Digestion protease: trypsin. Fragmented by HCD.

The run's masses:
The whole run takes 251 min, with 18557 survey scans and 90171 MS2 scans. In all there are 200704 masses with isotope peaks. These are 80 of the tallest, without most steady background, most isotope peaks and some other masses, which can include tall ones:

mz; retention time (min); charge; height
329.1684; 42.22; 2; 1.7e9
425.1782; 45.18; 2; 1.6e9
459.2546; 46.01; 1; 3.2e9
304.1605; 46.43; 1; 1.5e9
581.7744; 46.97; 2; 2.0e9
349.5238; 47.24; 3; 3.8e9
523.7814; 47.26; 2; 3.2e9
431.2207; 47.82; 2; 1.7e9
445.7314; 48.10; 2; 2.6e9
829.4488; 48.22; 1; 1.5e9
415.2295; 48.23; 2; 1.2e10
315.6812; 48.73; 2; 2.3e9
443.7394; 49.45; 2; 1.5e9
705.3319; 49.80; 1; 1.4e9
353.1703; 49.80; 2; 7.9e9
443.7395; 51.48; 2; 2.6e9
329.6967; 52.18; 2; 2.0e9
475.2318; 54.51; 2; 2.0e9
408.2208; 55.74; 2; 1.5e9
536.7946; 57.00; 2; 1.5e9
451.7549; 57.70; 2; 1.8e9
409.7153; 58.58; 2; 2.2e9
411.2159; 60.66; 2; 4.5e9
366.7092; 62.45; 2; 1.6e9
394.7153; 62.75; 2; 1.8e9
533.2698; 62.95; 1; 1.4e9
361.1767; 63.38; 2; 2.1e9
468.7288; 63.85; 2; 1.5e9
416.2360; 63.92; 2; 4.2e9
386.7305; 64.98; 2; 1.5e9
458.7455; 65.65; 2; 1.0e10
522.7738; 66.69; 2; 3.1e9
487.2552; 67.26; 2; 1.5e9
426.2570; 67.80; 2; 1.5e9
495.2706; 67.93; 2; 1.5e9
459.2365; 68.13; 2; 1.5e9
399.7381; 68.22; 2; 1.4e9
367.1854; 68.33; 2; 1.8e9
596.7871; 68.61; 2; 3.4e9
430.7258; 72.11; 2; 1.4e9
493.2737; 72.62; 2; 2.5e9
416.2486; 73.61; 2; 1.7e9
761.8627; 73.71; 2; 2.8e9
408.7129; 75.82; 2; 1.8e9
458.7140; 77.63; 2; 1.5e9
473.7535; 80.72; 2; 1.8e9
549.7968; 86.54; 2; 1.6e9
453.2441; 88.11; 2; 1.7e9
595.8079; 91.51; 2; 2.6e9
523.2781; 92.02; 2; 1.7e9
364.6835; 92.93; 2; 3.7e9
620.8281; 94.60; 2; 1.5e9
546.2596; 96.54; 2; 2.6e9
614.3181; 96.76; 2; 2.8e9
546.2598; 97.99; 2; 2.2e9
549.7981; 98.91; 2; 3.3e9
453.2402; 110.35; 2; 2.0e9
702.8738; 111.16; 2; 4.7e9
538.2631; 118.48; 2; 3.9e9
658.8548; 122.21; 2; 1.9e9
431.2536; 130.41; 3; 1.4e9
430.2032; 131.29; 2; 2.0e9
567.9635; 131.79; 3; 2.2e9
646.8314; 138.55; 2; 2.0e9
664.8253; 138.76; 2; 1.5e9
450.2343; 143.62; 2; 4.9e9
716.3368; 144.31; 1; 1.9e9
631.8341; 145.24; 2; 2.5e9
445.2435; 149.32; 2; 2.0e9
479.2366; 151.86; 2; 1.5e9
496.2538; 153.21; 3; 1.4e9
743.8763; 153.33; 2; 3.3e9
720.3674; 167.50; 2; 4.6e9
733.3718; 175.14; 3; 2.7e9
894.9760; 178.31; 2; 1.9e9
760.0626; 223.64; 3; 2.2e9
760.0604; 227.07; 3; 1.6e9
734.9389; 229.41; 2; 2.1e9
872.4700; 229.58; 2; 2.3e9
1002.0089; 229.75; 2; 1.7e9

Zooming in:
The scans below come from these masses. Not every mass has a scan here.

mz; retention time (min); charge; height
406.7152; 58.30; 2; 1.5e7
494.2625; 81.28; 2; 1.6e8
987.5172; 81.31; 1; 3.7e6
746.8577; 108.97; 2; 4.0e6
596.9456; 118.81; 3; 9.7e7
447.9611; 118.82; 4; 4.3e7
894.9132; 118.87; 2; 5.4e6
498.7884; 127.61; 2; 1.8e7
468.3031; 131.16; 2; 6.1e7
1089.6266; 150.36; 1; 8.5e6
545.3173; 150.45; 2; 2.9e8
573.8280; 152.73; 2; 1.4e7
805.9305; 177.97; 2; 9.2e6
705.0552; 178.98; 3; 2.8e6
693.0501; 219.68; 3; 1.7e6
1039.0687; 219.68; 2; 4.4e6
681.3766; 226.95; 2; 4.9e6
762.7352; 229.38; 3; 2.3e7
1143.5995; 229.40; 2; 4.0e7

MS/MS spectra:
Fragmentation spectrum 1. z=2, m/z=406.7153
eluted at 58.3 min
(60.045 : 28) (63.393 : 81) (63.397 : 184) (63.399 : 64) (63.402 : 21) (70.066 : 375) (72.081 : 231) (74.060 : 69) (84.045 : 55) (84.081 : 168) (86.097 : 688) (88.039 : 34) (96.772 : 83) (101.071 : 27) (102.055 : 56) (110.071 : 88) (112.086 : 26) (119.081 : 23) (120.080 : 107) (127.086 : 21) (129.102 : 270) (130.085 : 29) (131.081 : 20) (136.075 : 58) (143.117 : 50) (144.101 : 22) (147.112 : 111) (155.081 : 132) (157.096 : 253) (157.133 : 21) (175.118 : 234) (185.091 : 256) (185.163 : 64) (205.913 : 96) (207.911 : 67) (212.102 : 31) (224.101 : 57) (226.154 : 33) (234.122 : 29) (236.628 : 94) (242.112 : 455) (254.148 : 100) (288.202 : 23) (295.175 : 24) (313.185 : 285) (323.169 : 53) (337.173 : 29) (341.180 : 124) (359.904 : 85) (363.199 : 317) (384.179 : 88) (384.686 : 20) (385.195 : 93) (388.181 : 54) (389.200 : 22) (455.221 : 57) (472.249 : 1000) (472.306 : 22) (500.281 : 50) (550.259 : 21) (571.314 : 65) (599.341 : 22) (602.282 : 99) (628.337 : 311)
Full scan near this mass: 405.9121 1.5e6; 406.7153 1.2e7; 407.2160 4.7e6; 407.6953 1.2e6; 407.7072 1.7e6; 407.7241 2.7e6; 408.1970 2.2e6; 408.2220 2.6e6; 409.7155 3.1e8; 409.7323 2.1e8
Fragment ions: 60.05: a1; 70.07: immonium P; 72.08: immonium V; 84.05: immonium E-H2O; 102.06: immonium E; 112.09: immonium R-NH3; 127.09: internal PG-CO; 155.08: internal PG; 157.10: a2; 175.12: y1; 185.09: b2; 224.10: b3-H2O; 236.63: y4²⁺; 242.11: b3; 254.15: internal PGV; 313.19: a4; 323.17: b4-H2O; 341.18: b4; 363.20: y7²⁺; 455.22: y4-NH3; 472.25: y4; 571.31: y5; 628.34: y6
Ranking:
#1 SPGVPAER (98%)

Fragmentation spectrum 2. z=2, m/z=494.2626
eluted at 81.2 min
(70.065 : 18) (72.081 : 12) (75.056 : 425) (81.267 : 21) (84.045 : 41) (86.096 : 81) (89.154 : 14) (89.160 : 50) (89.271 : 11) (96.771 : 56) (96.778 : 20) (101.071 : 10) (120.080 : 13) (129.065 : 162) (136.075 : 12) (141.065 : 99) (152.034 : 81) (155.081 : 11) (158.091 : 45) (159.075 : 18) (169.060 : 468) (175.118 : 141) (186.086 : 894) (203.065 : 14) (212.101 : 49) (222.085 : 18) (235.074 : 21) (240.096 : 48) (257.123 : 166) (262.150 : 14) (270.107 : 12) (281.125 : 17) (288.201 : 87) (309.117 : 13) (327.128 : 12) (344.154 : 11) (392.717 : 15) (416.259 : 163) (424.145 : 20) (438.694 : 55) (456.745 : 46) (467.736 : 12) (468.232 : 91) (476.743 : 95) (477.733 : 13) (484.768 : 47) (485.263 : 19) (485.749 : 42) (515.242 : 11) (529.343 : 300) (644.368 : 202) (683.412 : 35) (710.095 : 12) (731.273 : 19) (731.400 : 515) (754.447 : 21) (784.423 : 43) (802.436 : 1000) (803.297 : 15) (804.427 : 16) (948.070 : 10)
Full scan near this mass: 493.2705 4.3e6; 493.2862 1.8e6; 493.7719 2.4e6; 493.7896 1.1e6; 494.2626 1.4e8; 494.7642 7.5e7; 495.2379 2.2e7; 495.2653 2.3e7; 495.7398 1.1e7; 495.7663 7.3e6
Fragment ions: 84.05: immonium Q-NH3; 86.10: immonium L/I; 101.07: immonium Q; 141.07: internal AS-H2O; 158.09: a2; 159.08: internal AS; 169.06: b2-NH3; 175.12: y1; 186.09: b2; 203.07: internal SD; 240.10: b3-NH3; 257.12: b3; 288.20: y2; 327.13: b4-NH3; 344.15: b4; 392.72: y7-H2O²⁺; 416.26: y3; 456.75: y8-H2O²⁺; 485.75: precursor-NH3²⁺; 529.34: y4; 644.37: y5; 731.40: y6; 784.42: y7-H2O; 802.44: y7
Ranking:
#1 GQASDIQIR (99%)

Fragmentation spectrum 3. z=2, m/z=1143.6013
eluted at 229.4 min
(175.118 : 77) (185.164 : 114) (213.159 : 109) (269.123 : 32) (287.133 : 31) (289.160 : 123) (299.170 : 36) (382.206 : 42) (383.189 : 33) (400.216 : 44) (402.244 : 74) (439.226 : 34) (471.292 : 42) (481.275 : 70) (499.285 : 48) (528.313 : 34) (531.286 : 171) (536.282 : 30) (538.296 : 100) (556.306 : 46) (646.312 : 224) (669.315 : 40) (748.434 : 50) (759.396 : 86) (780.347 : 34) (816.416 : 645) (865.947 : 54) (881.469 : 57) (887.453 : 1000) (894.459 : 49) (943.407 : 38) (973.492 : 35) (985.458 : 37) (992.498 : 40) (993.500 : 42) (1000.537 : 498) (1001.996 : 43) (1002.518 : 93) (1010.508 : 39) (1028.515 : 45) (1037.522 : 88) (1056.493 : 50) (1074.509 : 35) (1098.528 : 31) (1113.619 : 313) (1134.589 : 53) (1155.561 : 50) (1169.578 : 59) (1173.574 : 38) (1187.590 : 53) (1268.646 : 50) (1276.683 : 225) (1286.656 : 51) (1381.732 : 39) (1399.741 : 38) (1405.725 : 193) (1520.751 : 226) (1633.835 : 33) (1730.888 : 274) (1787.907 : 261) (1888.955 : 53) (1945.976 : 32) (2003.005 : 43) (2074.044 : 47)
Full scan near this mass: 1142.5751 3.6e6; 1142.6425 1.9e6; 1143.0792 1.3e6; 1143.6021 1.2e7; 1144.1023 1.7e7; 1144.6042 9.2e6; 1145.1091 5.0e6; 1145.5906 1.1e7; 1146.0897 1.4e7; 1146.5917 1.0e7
Fragment ions: 175.12: y1; 185.16: a2; 213.16: b2; 287.13: internal AGGT; 289.16: y2; 383.19: internal GPLD; 402.24: y3; 471.29: a6; 481.28: b6-H2O; 499.29: b6; 528.31: a7; 531.29: y4; 538.30: b7-H2O; 556.31: b7; 646.31: y5; 748.43: b9-H2O; 759.40: y6; 816.42: y7; 865.95: y15²⁺; 881.47: b10; 887.45: y8; 894.46: y16²⁺; 973.49: y18²⁺; 992.50: b11-H2O; 993.50: b11-H2O M+1; 1000.54: y9; 1002.00: y19²⁺; 1010.51: b11; 1028.52: y20-H2O²⁺; 1037.52: y20²⁺; 1113.62: y10; 1134.59: precursor-H2O²⁺; 1155.56: b12-H2O; 1173.57: b12; 1268.65: b13-H2O; 1276.68: y11; 1286.66: b13; 1381.73: b14-H2O; 1399.74: b14; 1405.73: y12; 1520.75: y13; 1633.84: y14; 1730.89: y15; 1787.91: y16; 1888.96: y17; 1945.98: y18; 2003.01: y19; 2074.04: y20
Ranking:
#1 LVAGGTGPLDEYLIAGLDEINR (99%)

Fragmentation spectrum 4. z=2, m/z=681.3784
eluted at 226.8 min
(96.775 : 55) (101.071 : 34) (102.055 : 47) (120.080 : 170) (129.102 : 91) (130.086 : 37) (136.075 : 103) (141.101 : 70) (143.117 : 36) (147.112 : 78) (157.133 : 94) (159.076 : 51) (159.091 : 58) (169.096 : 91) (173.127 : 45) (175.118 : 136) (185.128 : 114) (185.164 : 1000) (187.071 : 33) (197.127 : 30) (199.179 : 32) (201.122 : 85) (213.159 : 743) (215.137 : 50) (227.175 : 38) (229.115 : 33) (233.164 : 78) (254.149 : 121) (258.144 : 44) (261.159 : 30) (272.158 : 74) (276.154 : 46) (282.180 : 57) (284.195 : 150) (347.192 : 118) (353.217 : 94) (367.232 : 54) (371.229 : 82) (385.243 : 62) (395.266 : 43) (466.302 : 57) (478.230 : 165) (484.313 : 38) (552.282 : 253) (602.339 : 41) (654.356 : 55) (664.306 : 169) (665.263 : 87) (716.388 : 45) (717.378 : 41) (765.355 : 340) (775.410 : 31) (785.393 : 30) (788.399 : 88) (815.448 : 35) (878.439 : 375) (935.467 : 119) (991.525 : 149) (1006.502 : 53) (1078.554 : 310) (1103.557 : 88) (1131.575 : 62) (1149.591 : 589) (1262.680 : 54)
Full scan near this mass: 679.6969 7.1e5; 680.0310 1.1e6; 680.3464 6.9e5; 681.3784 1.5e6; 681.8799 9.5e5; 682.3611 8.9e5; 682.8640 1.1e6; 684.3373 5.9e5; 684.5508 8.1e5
Fragment ions: 102.06: immonium E; 129.10: y1-H2O; 130.09: y1-NH3; 147.11: y1; 157.13: internal LA-CO; 159.08: internal AS; 159.09: immonium W; 173.13: internal SL-CO; 185.13: internal LA; 185.16: a2; 197.13: internal LT-H2O; 199.18: internal LL-CO; 201.12: internal SL; 213.16: b2; 215.14: internal LT; 227.18: internal LL; 254.15: internal LAS-H2O; 258.14: y2-H2O; 272.16: internal LAS; 276.15: y2; 284.20: b3; 347.19: y3; 353.22: b4-H2O; 371.23: b4; 385.24: internal LASL; 466.30: b5-H2O; 478.23: y4; 484.31: b5; 664.31: y5; 765.36: y6; 878.44: y7; 991.53: y8; 1078.55: y9; 1131.58: y10-H2O; 1149.59: y10; 1262.68: y11
Ranking:
#1 VLASLLTWMAEK (99%)

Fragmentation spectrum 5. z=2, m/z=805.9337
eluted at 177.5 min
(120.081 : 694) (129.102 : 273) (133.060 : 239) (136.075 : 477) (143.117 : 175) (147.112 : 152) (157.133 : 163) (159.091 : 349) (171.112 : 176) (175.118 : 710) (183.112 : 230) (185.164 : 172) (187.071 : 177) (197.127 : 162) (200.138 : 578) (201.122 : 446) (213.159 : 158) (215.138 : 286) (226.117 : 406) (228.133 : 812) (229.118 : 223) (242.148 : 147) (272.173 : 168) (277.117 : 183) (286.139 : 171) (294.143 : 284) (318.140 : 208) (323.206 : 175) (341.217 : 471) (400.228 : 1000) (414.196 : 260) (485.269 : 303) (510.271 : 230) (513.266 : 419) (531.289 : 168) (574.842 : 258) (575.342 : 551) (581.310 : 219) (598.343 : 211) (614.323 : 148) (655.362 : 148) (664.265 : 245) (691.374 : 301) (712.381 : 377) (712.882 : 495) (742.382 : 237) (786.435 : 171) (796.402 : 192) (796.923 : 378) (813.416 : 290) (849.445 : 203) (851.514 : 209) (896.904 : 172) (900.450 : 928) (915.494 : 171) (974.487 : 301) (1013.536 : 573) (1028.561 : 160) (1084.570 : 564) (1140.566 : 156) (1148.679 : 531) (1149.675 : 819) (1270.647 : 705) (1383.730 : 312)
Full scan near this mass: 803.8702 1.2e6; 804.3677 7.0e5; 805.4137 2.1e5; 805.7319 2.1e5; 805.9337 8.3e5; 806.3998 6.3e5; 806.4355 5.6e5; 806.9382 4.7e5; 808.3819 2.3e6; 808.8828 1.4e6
Fragment ions: 159.09: immonium W; 175.12: y1; 183.11: internal IS-H2O; 185.16: internal VI-CO; 200.14: a2; 201.12: internal IS; 213.16: internal VI; 226.12: internal PQ; 228.13: b2; 323.21: b3-H2O; 341.22: b3; 400.23: y3; 414.20: internal AQVD; 510.27: b4-NH3; 581.31: b5-NH3; 614.32: y5; 742.38: y6; 796.92: precursor-H2O²⁺; 813.42: y7; 900.45: y8; 1013.54: y9; 1084.57: y10; 1270.65: y11; 1383.73: y12
Ranking:
#1 QVIWAISAQVDPQR (99%)

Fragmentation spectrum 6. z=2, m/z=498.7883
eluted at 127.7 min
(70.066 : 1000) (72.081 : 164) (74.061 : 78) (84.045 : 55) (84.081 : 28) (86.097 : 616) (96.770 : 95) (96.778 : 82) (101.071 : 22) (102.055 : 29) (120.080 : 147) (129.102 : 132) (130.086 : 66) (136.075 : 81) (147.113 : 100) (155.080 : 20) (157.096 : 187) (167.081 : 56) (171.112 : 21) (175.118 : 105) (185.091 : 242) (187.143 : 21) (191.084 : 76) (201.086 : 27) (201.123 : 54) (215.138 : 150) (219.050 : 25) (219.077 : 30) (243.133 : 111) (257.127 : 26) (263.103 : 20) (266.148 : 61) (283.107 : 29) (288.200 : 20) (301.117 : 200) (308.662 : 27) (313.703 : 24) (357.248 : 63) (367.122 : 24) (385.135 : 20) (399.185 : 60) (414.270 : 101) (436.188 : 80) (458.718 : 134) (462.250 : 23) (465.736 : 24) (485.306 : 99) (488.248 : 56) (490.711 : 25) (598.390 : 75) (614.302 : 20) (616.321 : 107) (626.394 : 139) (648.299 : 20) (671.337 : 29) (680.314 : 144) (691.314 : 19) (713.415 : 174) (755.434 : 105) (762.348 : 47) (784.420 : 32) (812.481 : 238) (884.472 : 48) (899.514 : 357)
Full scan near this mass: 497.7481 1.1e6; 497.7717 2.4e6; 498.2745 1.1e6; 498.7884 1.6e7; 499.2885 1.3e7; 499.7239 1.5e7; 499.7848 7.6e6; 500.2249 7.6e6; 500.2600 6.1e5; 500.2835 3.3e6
Fragment ions: 70.07: immonium P; 72.08: immonium V; 84.08: immonium K-NH3; 86.10: immonium L/I; 129.10: y1-H2O; 130.09: y1-NH3; 147.11: y1; 155.08: internal GP; 157.10: a2; 167.08: b2-H2O; 185.09: b2; 266.15: b3-H2O; 357.25: y3; 399.19: b4; 414.27: y4; 485.31: y5; 598.39: y6; 713.42: y7; 812.48: y8; 899.51: y9
Ranking:
#1 PSVDLAGPLK (99%)

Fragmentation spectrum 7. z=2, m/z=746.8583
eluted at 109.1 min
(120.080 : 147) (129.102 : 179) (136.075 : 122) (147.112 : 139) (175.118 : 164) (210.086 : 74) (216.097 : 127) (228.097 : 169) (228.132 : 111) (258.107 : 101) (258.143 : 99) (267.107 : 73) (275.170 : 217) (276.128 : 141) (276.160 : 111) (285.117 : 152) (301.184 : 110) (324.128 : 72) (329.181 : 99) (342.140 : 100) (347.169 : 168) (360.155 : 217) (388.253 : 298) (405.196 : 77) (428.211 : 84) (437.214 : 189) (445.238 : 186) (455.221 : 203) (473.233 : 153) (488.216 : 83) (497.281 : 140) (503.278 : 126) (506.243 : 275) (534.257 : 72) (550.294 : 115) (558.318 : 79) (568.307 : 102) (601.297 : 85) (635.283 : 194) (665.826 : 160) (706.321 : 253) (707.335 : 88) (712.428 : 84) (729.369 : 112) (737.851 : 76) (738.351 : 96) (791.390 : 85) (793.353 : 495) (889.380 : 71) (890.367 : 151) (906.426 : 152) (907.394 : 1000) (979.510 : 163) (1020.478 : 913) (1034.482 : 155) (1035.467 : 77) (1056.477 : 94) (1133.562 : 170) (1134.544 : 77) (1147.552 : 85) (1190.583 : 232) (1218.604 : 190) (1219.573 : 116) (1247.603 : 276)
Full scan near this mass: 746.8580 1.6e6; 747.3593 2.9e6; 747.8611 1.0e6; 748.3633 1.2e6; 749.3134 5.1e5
Fragment ions: 129.10: y1-H2O; 147.11: y1; 216.10: internal TGG; 228.10: b3-H2O; 228.13: internal LN; 258.14: y2-H2O; 285.12: b4-H2O; 329.18: internal TGGL; 342.14: b5-H2O; 405.20: y3; 445.24: a6; 455.22: b6-H2O; 473.23: b6; 506.24: y4; 568.31: b7-H2O; 635.28: y5; 665.83: y13-H2O²⁺; 706.32: y6; 737.85: precursor-H2O²⁺; 738.35: precursor-H2O²⁺ M+1; 793.35: y7; 889.38: y8-H2O; 890.37: y8-NH3; 907.39: y8; 1020.48: y9; 1133.56: y10; 1190.58: y11; 1247.60: y12
Ranking:
#1 GSTGGLLNSAETEEK (99%)

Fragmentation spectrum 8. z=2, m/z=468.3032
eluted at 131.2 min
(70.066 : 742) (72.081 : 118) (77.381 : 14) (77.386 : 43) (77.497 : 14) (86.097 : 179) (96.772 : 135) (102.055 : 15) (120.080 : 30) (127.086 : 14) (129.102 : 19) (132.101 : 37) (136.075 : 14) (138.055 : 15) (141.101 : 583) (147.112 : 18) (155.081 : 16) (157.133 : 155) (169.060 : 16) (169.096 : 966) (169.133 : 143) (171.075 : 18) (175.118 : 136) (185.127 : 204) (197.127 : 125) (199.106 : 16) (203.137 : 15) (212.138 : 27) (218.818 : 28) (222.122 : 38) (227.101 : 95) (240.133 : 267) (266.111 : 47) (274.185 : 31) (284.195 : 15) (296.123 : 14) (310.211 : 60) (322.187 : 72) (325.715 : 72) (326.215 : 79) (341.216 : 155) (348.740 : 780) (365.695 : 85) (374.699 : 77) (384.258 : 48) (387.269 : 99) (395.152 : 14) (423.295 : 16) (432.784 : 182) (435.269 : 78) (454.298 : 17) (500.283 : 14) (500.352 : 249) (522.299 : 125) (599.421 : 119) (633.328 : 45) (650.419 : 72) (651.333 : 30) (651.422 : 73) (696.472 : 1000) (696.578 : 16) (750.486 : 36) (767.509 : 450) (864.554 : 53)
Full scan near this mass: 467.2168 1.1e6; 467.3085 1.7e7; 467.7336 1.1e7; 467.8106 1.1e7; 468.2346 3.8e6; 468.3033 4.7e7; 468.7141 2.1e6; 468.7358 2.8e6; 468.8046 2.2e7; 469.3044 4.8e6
Fragment ions: 70.07: immonium P; 72.08: immonium V; 86.10: immonium L/I; 141.10: a2; 169.10: b2; 169.13: internal PV-CO; 175.12: y1; 197.13: internal PV; 212.14: a3; 222.12: b3-H2O; 240.13: b3; 274.19: y2; 310.21: internal PVL; 348.74: y6²⁺; 384.26: y7²⁺; 387.27: y3; 423.30: internal PVLL; 432.78: y8²⁺; 500.35: y4; 599.42: y5; 696.47: y6; 750.49: y7-NH3; 767.51: y7; 864.55: y8
Ranking:
#1 APAPVLLVR (99%)

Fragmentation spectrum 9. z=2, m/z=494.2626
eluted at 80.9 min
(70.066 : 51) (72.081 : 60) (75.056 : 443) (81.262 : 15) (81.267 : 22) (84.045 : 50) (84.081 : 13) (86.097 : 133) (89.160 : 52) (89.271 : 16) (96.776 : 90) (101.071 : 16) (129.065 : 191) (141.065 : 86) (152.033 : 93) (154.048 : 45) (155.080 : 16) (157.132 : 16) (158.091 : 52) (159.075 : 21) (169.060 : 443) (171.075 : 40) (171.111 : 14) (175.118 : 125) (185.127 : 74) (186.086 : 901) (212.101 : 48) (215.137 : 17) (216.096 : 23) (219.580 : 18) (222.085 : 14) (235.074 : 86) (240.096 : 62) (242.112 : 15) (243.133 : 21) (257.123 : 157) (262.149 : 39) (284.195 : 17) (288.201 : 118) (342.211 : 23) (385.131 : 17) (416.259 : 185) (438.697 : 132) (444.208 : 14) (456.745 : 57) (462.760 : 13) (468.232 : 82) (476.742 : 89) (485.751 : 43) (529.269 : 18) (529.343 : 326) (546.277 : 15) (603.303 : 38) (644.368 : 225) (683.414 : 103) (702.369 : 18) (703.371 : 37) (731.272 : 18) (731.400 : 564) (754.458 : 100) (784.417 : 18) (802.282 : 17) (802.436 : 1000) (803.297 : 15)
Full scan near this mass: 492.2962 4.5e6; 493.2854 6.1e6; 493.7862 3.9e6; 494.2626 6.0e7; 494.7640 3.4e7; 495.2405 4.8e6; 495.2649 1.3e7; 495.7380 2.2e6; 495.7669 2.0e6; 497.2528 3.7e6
Same precursor as scan 2 and at about the same time. Shared peaks include that scan's b3, y1, y2, y3, y4, y5, y6 and y7.
Fragment ions: 84.05: immonium Q-NH3; 86.10: immonium L/I; 101.07: immonium Q; 141.07: internal AS-H2O; 158.09: a2; 159.08: internal AS; 169.06: b2-NH3; 175.12: y1; 186.09: b2; 240.10: b3-NH3; 257.12: b3; 288.20: y2; 416.26: y3; 444.21: internal SDIQ; 456.75: y8-H2O²⁺; 485.75: precursor-NH3²⁺; 529.34: y4; 644.37: y5; 731.40: y6; 802.44: y7
Ranking:
#1 GQASDIQIR (99%)

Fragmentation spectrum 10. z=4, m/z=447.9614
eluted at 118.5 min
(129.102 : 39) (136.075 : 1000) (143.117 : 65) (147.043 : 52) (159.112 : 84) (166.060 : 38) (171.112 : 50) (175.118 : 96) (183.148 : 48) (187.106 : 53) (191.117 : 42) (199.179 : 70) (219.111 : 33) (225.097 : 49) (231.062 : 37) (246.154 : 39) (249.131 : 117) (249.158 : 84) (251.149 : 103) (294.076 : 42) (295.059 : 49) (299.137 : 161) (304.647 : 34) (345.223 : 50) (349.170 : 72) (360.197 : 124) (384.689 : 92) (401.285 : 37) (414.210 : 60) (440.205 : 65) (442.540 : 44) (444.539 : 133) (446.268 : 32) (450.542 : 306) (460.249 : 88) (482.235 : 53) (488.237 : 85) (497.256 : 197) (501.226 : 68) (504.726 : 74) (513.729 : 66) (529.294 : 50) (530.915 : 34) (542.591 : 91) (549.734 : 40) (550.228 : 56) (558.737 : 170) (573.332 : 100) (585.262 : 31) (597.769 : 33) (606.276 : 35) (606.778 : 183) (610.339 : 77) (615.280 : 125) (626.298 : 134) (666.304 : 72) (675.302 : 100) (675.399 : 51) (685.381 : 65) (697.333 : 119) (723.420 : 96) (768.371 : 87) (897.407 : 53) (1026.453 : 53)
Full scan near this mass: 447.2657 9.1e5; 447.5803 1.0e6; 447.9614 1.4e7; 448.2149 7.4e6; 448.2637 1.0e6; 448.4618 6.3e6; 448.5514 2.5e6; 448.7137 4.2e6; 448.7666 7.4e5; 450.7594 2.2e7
Fragment ions: 136.08: immonium Y; 159.11: internal SV-CO; 175.12: y1; 187.11: internal SV; 225.10: internal HS; 246.15: y2; 249.13: y4²⁺; 251.15: internal LH; 299.14: a2; 304.65: y5-H2O²⁺; 349.17: y6²⁺; 360.20: y3; 384.69: y7²⁺; 414.21: internal YLH; 440.21: y8-H2O²⁺; 450.54: y12³⁺; 488.24: y13³⁺; 497.26: y4; 504.73: y9-H2O²⁺; 513.73: y9²⁺; 542.59: y14³⁺; 597.77: y11-H2O²⁺; 606.78: y11²⁺; 626.30: y5; 666.30: y12-H2O²⁺; 675.30: y12²⁺; 697.33: y6; 768.37: y7; 897.41: y8; 1026.45: y9
Ranking:
#1 YYLHSVEEAAEHNAR (99%)

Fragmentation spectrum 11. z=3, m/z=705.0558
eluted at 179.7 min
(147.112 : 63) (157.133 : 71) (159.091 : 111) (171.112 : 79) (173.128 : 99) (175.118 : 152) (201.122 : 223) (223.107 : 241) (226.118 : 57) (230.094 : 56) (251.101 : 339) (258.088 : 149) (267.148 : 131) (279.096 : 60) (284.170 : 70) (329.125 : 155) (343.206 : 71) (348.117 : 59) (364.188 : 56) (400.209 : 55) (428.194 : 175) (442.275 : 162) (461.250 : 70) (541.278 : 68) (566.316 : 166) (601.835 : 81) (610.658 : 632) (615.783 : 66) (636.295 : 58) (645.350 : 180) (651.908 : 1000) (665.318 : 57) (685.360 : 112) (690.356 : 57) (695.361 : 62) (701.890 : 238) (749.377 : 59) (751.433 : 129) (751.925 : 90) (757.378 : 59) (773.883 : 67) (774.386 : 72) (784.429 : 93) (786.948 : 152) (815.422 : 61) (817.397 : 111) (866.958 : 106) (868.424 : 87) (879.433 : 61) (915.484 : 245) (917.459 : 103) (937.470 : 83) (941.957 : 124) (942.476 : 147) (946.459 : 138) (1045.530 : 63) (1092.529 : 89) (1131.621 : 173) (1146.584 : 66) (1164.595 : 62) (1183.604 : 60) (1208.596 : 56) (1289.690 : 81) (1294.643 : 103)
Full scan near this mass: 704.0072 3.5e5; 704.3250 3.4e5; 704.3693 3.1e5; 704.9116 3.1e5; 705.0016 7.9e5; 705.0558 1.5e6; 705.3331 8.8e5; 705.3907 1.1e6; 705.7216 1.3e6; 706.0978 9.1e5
Fragment ions: 171.11: b2; 175.12: y1; 329.13: internal PC[+57.0215]A; 343.21: y3; 428.19: internal GLPC[+57.0215]; 442.28: y4; 461.25: y8²⁺; 541.28: b5; 566.32: y10²⁺; 601.84: y11²⁺; 610.66: y17³⁺; 645.35: y12²⁺; 685.36: y6; 690.36: internal PLHVQD; 701.89: y13²⁺; 784.43: y7; 786.95: y15²⁺; 866.96: y16²⁺; 915.48: y17²⁺; 1131.62: y10; 1289.69: y12
Ranking:
#1 LGLPC[+57.0215]AVISAPLHVQDVPAR (99%)

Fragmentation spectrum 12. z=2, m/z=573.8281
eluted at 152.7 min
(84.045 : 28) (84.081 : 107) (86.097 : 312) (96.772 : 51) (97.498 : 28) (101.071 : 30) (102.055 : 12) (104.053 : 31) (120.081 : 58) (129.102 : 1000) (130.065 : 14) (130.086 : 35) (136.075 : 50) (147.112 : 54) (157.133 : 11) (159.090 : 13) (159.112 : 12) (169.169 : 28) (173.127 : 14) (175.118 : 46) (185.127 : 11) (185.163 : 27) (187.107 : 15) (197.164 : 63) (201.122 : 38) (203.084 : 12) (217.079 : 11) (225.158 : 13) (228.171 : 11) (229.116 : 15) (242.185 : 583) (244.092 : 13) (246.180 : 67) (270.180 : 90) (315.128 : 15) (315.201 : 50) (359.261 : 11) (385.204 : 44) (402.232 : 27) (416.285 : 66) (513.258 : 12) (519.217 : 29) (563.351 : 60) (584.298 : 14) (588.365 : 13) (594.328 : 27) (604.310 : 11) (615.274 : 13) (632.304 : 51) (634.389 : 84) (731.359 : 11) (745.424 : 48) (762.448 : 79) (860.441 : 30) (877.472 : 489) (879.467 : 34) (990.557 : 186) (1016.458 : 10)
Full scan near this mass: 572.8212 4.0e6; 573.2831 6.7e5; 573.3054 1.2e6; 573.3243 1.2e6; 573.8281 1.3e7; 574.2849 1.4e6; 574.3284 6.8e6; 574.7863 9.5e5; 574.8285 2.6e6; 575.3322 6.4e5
Fragment ions: 84.05: immonium Q-NH3; 84.08: immonium K-NH3; 86.10: immonium L/I; 101.07: immonium Q; 120.08: immonium F; 129.10: a1; 130.09: y1-NH3; 147.11: y1; 201.12: internal LD-CO; 228.17: y2-H2O; 229.12: internal LD; 242.19: a2; 244.09: internal DQ; 246.18: y2; 270.18: b2; 315.13: internal DQA; 359.26: y3; 385.20: b3; 416.29: y4; 513.26: b4; 563.35: y5; 584.30: b5; 634.39: y6; 731.36: b6; 745.42: y7-NH3; 762.45: y7; 860.44: y8-NH3; 877.47: y8; 990.56: y9
Ranking:
#1 [+57.0215]-VLDQAFGIVK (85%)

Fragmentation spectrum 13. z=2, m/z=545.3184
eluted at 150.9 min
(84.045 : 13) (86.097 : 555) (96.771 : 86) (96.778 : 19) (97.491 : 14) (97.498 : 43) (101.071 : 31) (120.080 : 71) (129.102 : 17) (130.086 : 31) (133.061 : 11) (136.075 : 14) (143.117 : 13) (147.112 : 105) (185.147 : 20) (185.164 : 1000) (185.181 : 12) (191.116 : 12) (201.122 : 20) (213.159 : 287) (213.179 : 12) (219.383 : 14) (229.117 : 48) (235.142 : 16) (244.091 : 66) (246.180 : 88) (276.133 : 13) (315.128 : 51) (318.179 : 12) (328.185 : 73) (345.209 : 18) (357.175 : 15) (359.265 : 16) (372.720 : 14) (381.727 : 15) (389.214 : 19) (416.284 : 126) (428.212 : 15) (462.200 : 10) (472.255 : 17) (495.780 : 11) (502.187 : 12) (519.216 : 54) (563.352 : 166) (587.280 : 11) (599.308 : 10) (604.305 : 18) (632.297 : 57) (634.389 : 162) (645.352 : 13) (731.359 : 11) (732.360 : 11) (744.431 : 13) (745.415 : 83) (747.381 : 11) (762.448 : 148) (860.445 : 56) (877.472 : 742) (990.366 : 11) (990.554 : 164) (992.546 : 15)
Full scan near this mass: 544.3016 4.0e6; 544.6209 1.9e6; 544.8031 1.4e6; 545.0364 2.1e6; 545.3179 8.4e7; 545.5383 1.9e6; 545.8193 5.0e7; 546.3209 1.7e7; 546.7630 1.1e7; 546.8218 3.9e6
Against scan 12, the neutral mass is about 57.02 Da lighter. Recurring here: that scan's y2, y3, y4, y5, y6, y7, y8 and y9. Shifted by that mass: that scan's b2 to 213.16, b3 to 328.19.
Fragment ions: 84.05: immonium Q-NH3; 86.10: immonium L/I; 101.07: immonium Q; 120.08: immonium F; 129.10: y1-H2O; 130.09: y1-NH3; 147.11: y1; 185.16: a2; 201.12: internal LD-CO; 213.16: b2; 229.12: internal LD; 244.09: internal DQ; 246.18: y2; 276.13: internal AFG; 315.13: internal DQA; 318.18: internal FGI; 328.19: b3; 357.18: internal LDQ; 359.27: y3; 381.73: y7²⁺; 389.21: internal AFGI; 416.28: y4; 428.21: internal LDQA; 495.78: y9²⁺; 563.35: y5; 634.39: y6; 745.42: y7-NH3; 762.45: y7; 860.45: y8-NH3; 877.47: y8; 990.55: y9
Ranking:
#1 VLDQAFGIVK (99%)

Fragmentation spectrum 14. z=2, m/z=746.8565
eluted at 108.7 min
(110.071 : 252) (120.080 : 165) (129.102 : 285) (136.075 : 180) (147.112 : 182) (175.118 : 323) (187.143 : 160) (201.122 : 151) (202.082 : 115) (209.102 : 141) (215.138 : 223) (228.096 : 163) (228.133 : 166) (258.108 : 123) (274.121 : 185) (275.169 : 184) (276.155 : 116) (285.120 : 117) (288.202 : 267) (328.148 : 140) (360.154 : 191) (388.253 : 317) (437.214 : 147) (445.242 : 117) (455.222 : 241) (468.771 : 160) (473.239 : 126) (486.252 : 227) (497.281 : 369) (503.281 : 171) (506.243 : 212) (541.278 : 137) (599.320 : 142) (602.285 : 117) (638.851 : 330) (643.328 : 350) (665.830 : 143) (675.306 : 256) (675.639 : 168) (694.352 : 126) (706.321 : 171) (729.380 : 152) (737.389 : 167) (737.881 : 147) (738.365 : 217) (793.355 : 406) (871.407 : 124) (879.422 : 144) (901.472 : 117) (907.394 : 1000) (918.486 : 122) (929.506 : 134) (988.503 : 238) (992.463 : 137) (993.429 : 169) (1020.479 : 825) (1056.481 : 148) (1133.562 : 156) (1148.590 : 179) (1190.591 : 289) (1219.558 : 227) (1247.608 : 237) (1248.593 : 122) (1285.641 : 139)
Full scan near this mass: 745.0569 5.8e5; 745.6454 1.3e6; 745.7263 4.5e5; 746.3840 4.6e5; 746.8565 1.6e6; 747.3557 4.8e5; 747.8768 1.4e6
Same precursor as scan 7 and at about the same time. Recurring here: scan 7's y4, y6, y7, y8, y9, y10, y11 and y12.
Fragment ions: 129.10: y1-H2O; 147.11: y1; 228.10: b3-H2O; 228.13: internal GGL; 276.16: y2; 285.12: b4-H2O; 360.15: b5; 445.24: a6; 455.22: b6-H2O; 473.24: b6; 506.24: y4; 665.83: y13-H2O²⁺; 706.32: y6; 793.36: y7; 907.39: y8; 1020.48: y9; 1133.56: y10; 1190.59: y11; 1247.61: y12
Ranking:
#1 GSTGGLLNSAETEEK (99%)

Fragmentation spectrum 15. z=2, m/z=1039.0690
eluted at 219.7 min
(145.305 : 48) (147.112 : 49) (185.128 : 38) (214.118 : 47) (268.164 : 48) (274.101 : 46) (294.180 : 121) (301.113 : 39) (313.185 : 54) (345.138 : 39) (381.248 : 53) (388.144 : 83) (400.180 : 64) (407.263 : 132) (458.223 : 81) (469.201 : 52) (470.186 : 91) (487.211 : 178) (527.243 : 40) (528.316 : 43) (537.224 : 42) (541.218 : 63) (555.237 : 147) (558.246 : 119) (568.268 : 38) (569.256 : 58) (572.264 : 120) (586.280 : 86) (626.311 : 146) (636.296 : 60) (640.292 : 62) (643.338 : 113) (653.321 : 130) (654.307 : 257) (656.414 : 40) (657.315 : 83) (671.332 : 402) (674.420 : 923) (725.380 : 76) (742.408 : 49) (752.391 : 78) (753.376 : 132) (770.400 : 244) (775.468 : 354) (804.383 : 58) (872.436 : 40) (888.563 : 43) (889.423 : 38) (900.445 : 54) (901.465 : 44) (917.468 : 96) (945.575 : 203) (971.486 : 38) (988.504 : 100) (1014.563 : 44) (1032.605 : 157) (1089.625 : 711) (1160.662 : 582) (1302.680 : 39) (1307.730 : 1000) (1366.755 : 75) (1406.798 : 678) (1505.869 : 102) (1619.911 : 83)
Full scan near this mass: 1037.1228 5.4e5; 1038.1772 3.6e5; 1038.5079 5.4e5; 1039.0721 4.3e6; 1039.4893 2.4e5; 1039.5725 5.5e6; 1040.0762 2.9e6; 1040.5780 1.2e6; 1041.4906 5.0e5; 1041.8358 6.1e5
Fragment ions: 147.11: y1; 185.13: b2; 214.12: internal NV; 268.16: internal PGL; 274.10: internal SGE; 294.18: y2; 301.11: internal GEN; 313.19: internal NVV; 345.14: internal ASGE; 381.25: internal PGLL; 388.14: internal SGEN; 400.18: internal GENV; 407.26: y3; 458.22: b5; 528.32: internal PGLLF; 555.24: b6-NH3; 572.26: b6; 643.34: a7; 653.32: b7-H2O; 654.31: b7-NH3; 671.33: b7; 674.42: y6; 742.41: a8; 752.39: b8-H2O; 753.38: b8-NH3; 770.40: b8; 775.47: y7; 900.45: b9-NH3; 917.47: b9; 945.58: y9; 971.49: b10-NH3; 988.50: b10; 1032.61: y10; 1089.63: y11; 1160.66: y12; 1307.73: y13; 1406.80: y14; 1505.87: y15; 1619.91: y16
Ranking:
#1 LASGENVVFAGSGITPGLLFK (99%)

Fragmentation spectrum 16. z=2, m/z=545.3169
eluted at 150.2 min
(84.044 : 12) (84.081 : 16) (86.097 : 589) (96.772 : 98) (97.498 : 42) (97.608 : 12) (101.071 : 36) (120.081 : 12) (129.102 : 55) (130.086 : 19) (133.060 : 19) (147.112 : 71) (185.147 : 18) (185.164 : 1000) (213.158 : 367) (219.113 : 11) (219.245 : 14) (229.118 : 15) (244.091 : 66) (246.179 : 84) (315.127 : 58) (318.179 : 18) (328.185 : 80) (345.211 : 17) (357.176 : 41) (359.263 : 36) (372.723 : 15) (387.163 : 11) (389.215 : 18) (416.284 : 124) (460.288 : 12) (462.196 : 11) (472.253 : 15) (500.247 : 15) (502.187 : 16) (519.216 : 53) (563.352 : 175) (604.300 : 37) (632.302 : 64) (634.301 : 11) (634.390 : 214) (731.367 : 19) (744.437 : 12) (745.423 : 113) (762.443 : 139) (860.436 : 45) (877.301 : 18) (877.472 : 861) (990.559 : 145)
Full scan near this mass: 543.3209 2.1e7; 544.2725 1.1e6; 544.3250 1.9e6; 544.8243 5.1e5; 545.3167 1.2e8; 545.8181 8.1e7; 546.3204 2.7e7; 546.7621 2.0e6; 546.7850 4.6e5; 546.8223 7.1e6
Same precursor as scan 13. The peaks in common include that scan's y2, y3, y4, y5, y6, y7, y8 and y9.
Fragment ions: 84.04: immonium Q-NH3; 84.08: immonium K-NH3; 86.10: immonium L/I; 101.07: immonium Q; 120.08: immonium F; 129.10: y1-H2O; 130.09: y1-NH3; 147.11: y1; 185.16: a2; 213.16: b2; 219.11: internal AF; 229.12: internal LD; 244.09: internal DQ; 246.18: y2; 315.13: internal DQA; 318.18: internal FGI; 328.19: b3; 357.18: internal LDQ; 359.26: y3; 389.22: internal AFGI; 416.28: y4; 462.20: internal DQAF; 563.35: y5; 634.39: y6; 731.37: b7; 745.42: y7-NH3; 762.44: y7; 877.47: y8; 990.56: y9
Ranking:
#1 VLDQAFGIVK (99%)

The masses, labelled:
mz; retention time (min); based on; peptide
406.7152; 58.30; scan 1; SPGVPAER
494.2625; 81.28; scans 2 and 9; GQASDIQIR
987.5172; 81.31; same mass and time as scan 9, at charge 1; GQASDIQIR
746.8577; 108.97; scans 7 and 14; GSTGGLLNSAETEEK
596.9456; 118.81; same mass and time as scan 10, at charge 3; YYLHSVEEAAEHNAR
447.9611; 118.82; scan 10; YYLHSVEEAAEHNAR
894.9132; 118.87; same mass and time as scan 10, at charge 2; YYLHSVEEAAEHNAR
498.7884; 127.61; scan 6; PSVDLAGPLK
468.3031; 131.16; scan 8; APAPVLLVR
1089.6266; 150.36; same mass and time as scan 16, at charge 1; VLDQAFGIVK
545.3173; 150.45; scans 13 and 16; VLDQAFGIVK
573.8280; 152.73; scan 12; [+57.0215]-VLDQAFGIVK
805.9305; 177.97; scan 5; QVIWAISAQVDPQR
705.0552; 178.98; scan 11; LGLPC[+57.0215]AVISAPLHVQDVPAR
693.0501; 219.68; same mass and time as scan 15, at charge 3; LASGENVVFAGSGITPGLLFK
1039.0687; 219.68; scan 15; LASGENVVFAGSGITPGLLFK
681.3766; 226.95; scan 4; VLASLLTWMAEK
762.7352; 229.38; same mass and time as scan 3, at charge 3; LVAGGTGPLDEYLIAGLDEINR
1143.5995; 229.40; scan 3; LVAGGTGPLDEYLIAGLDEINR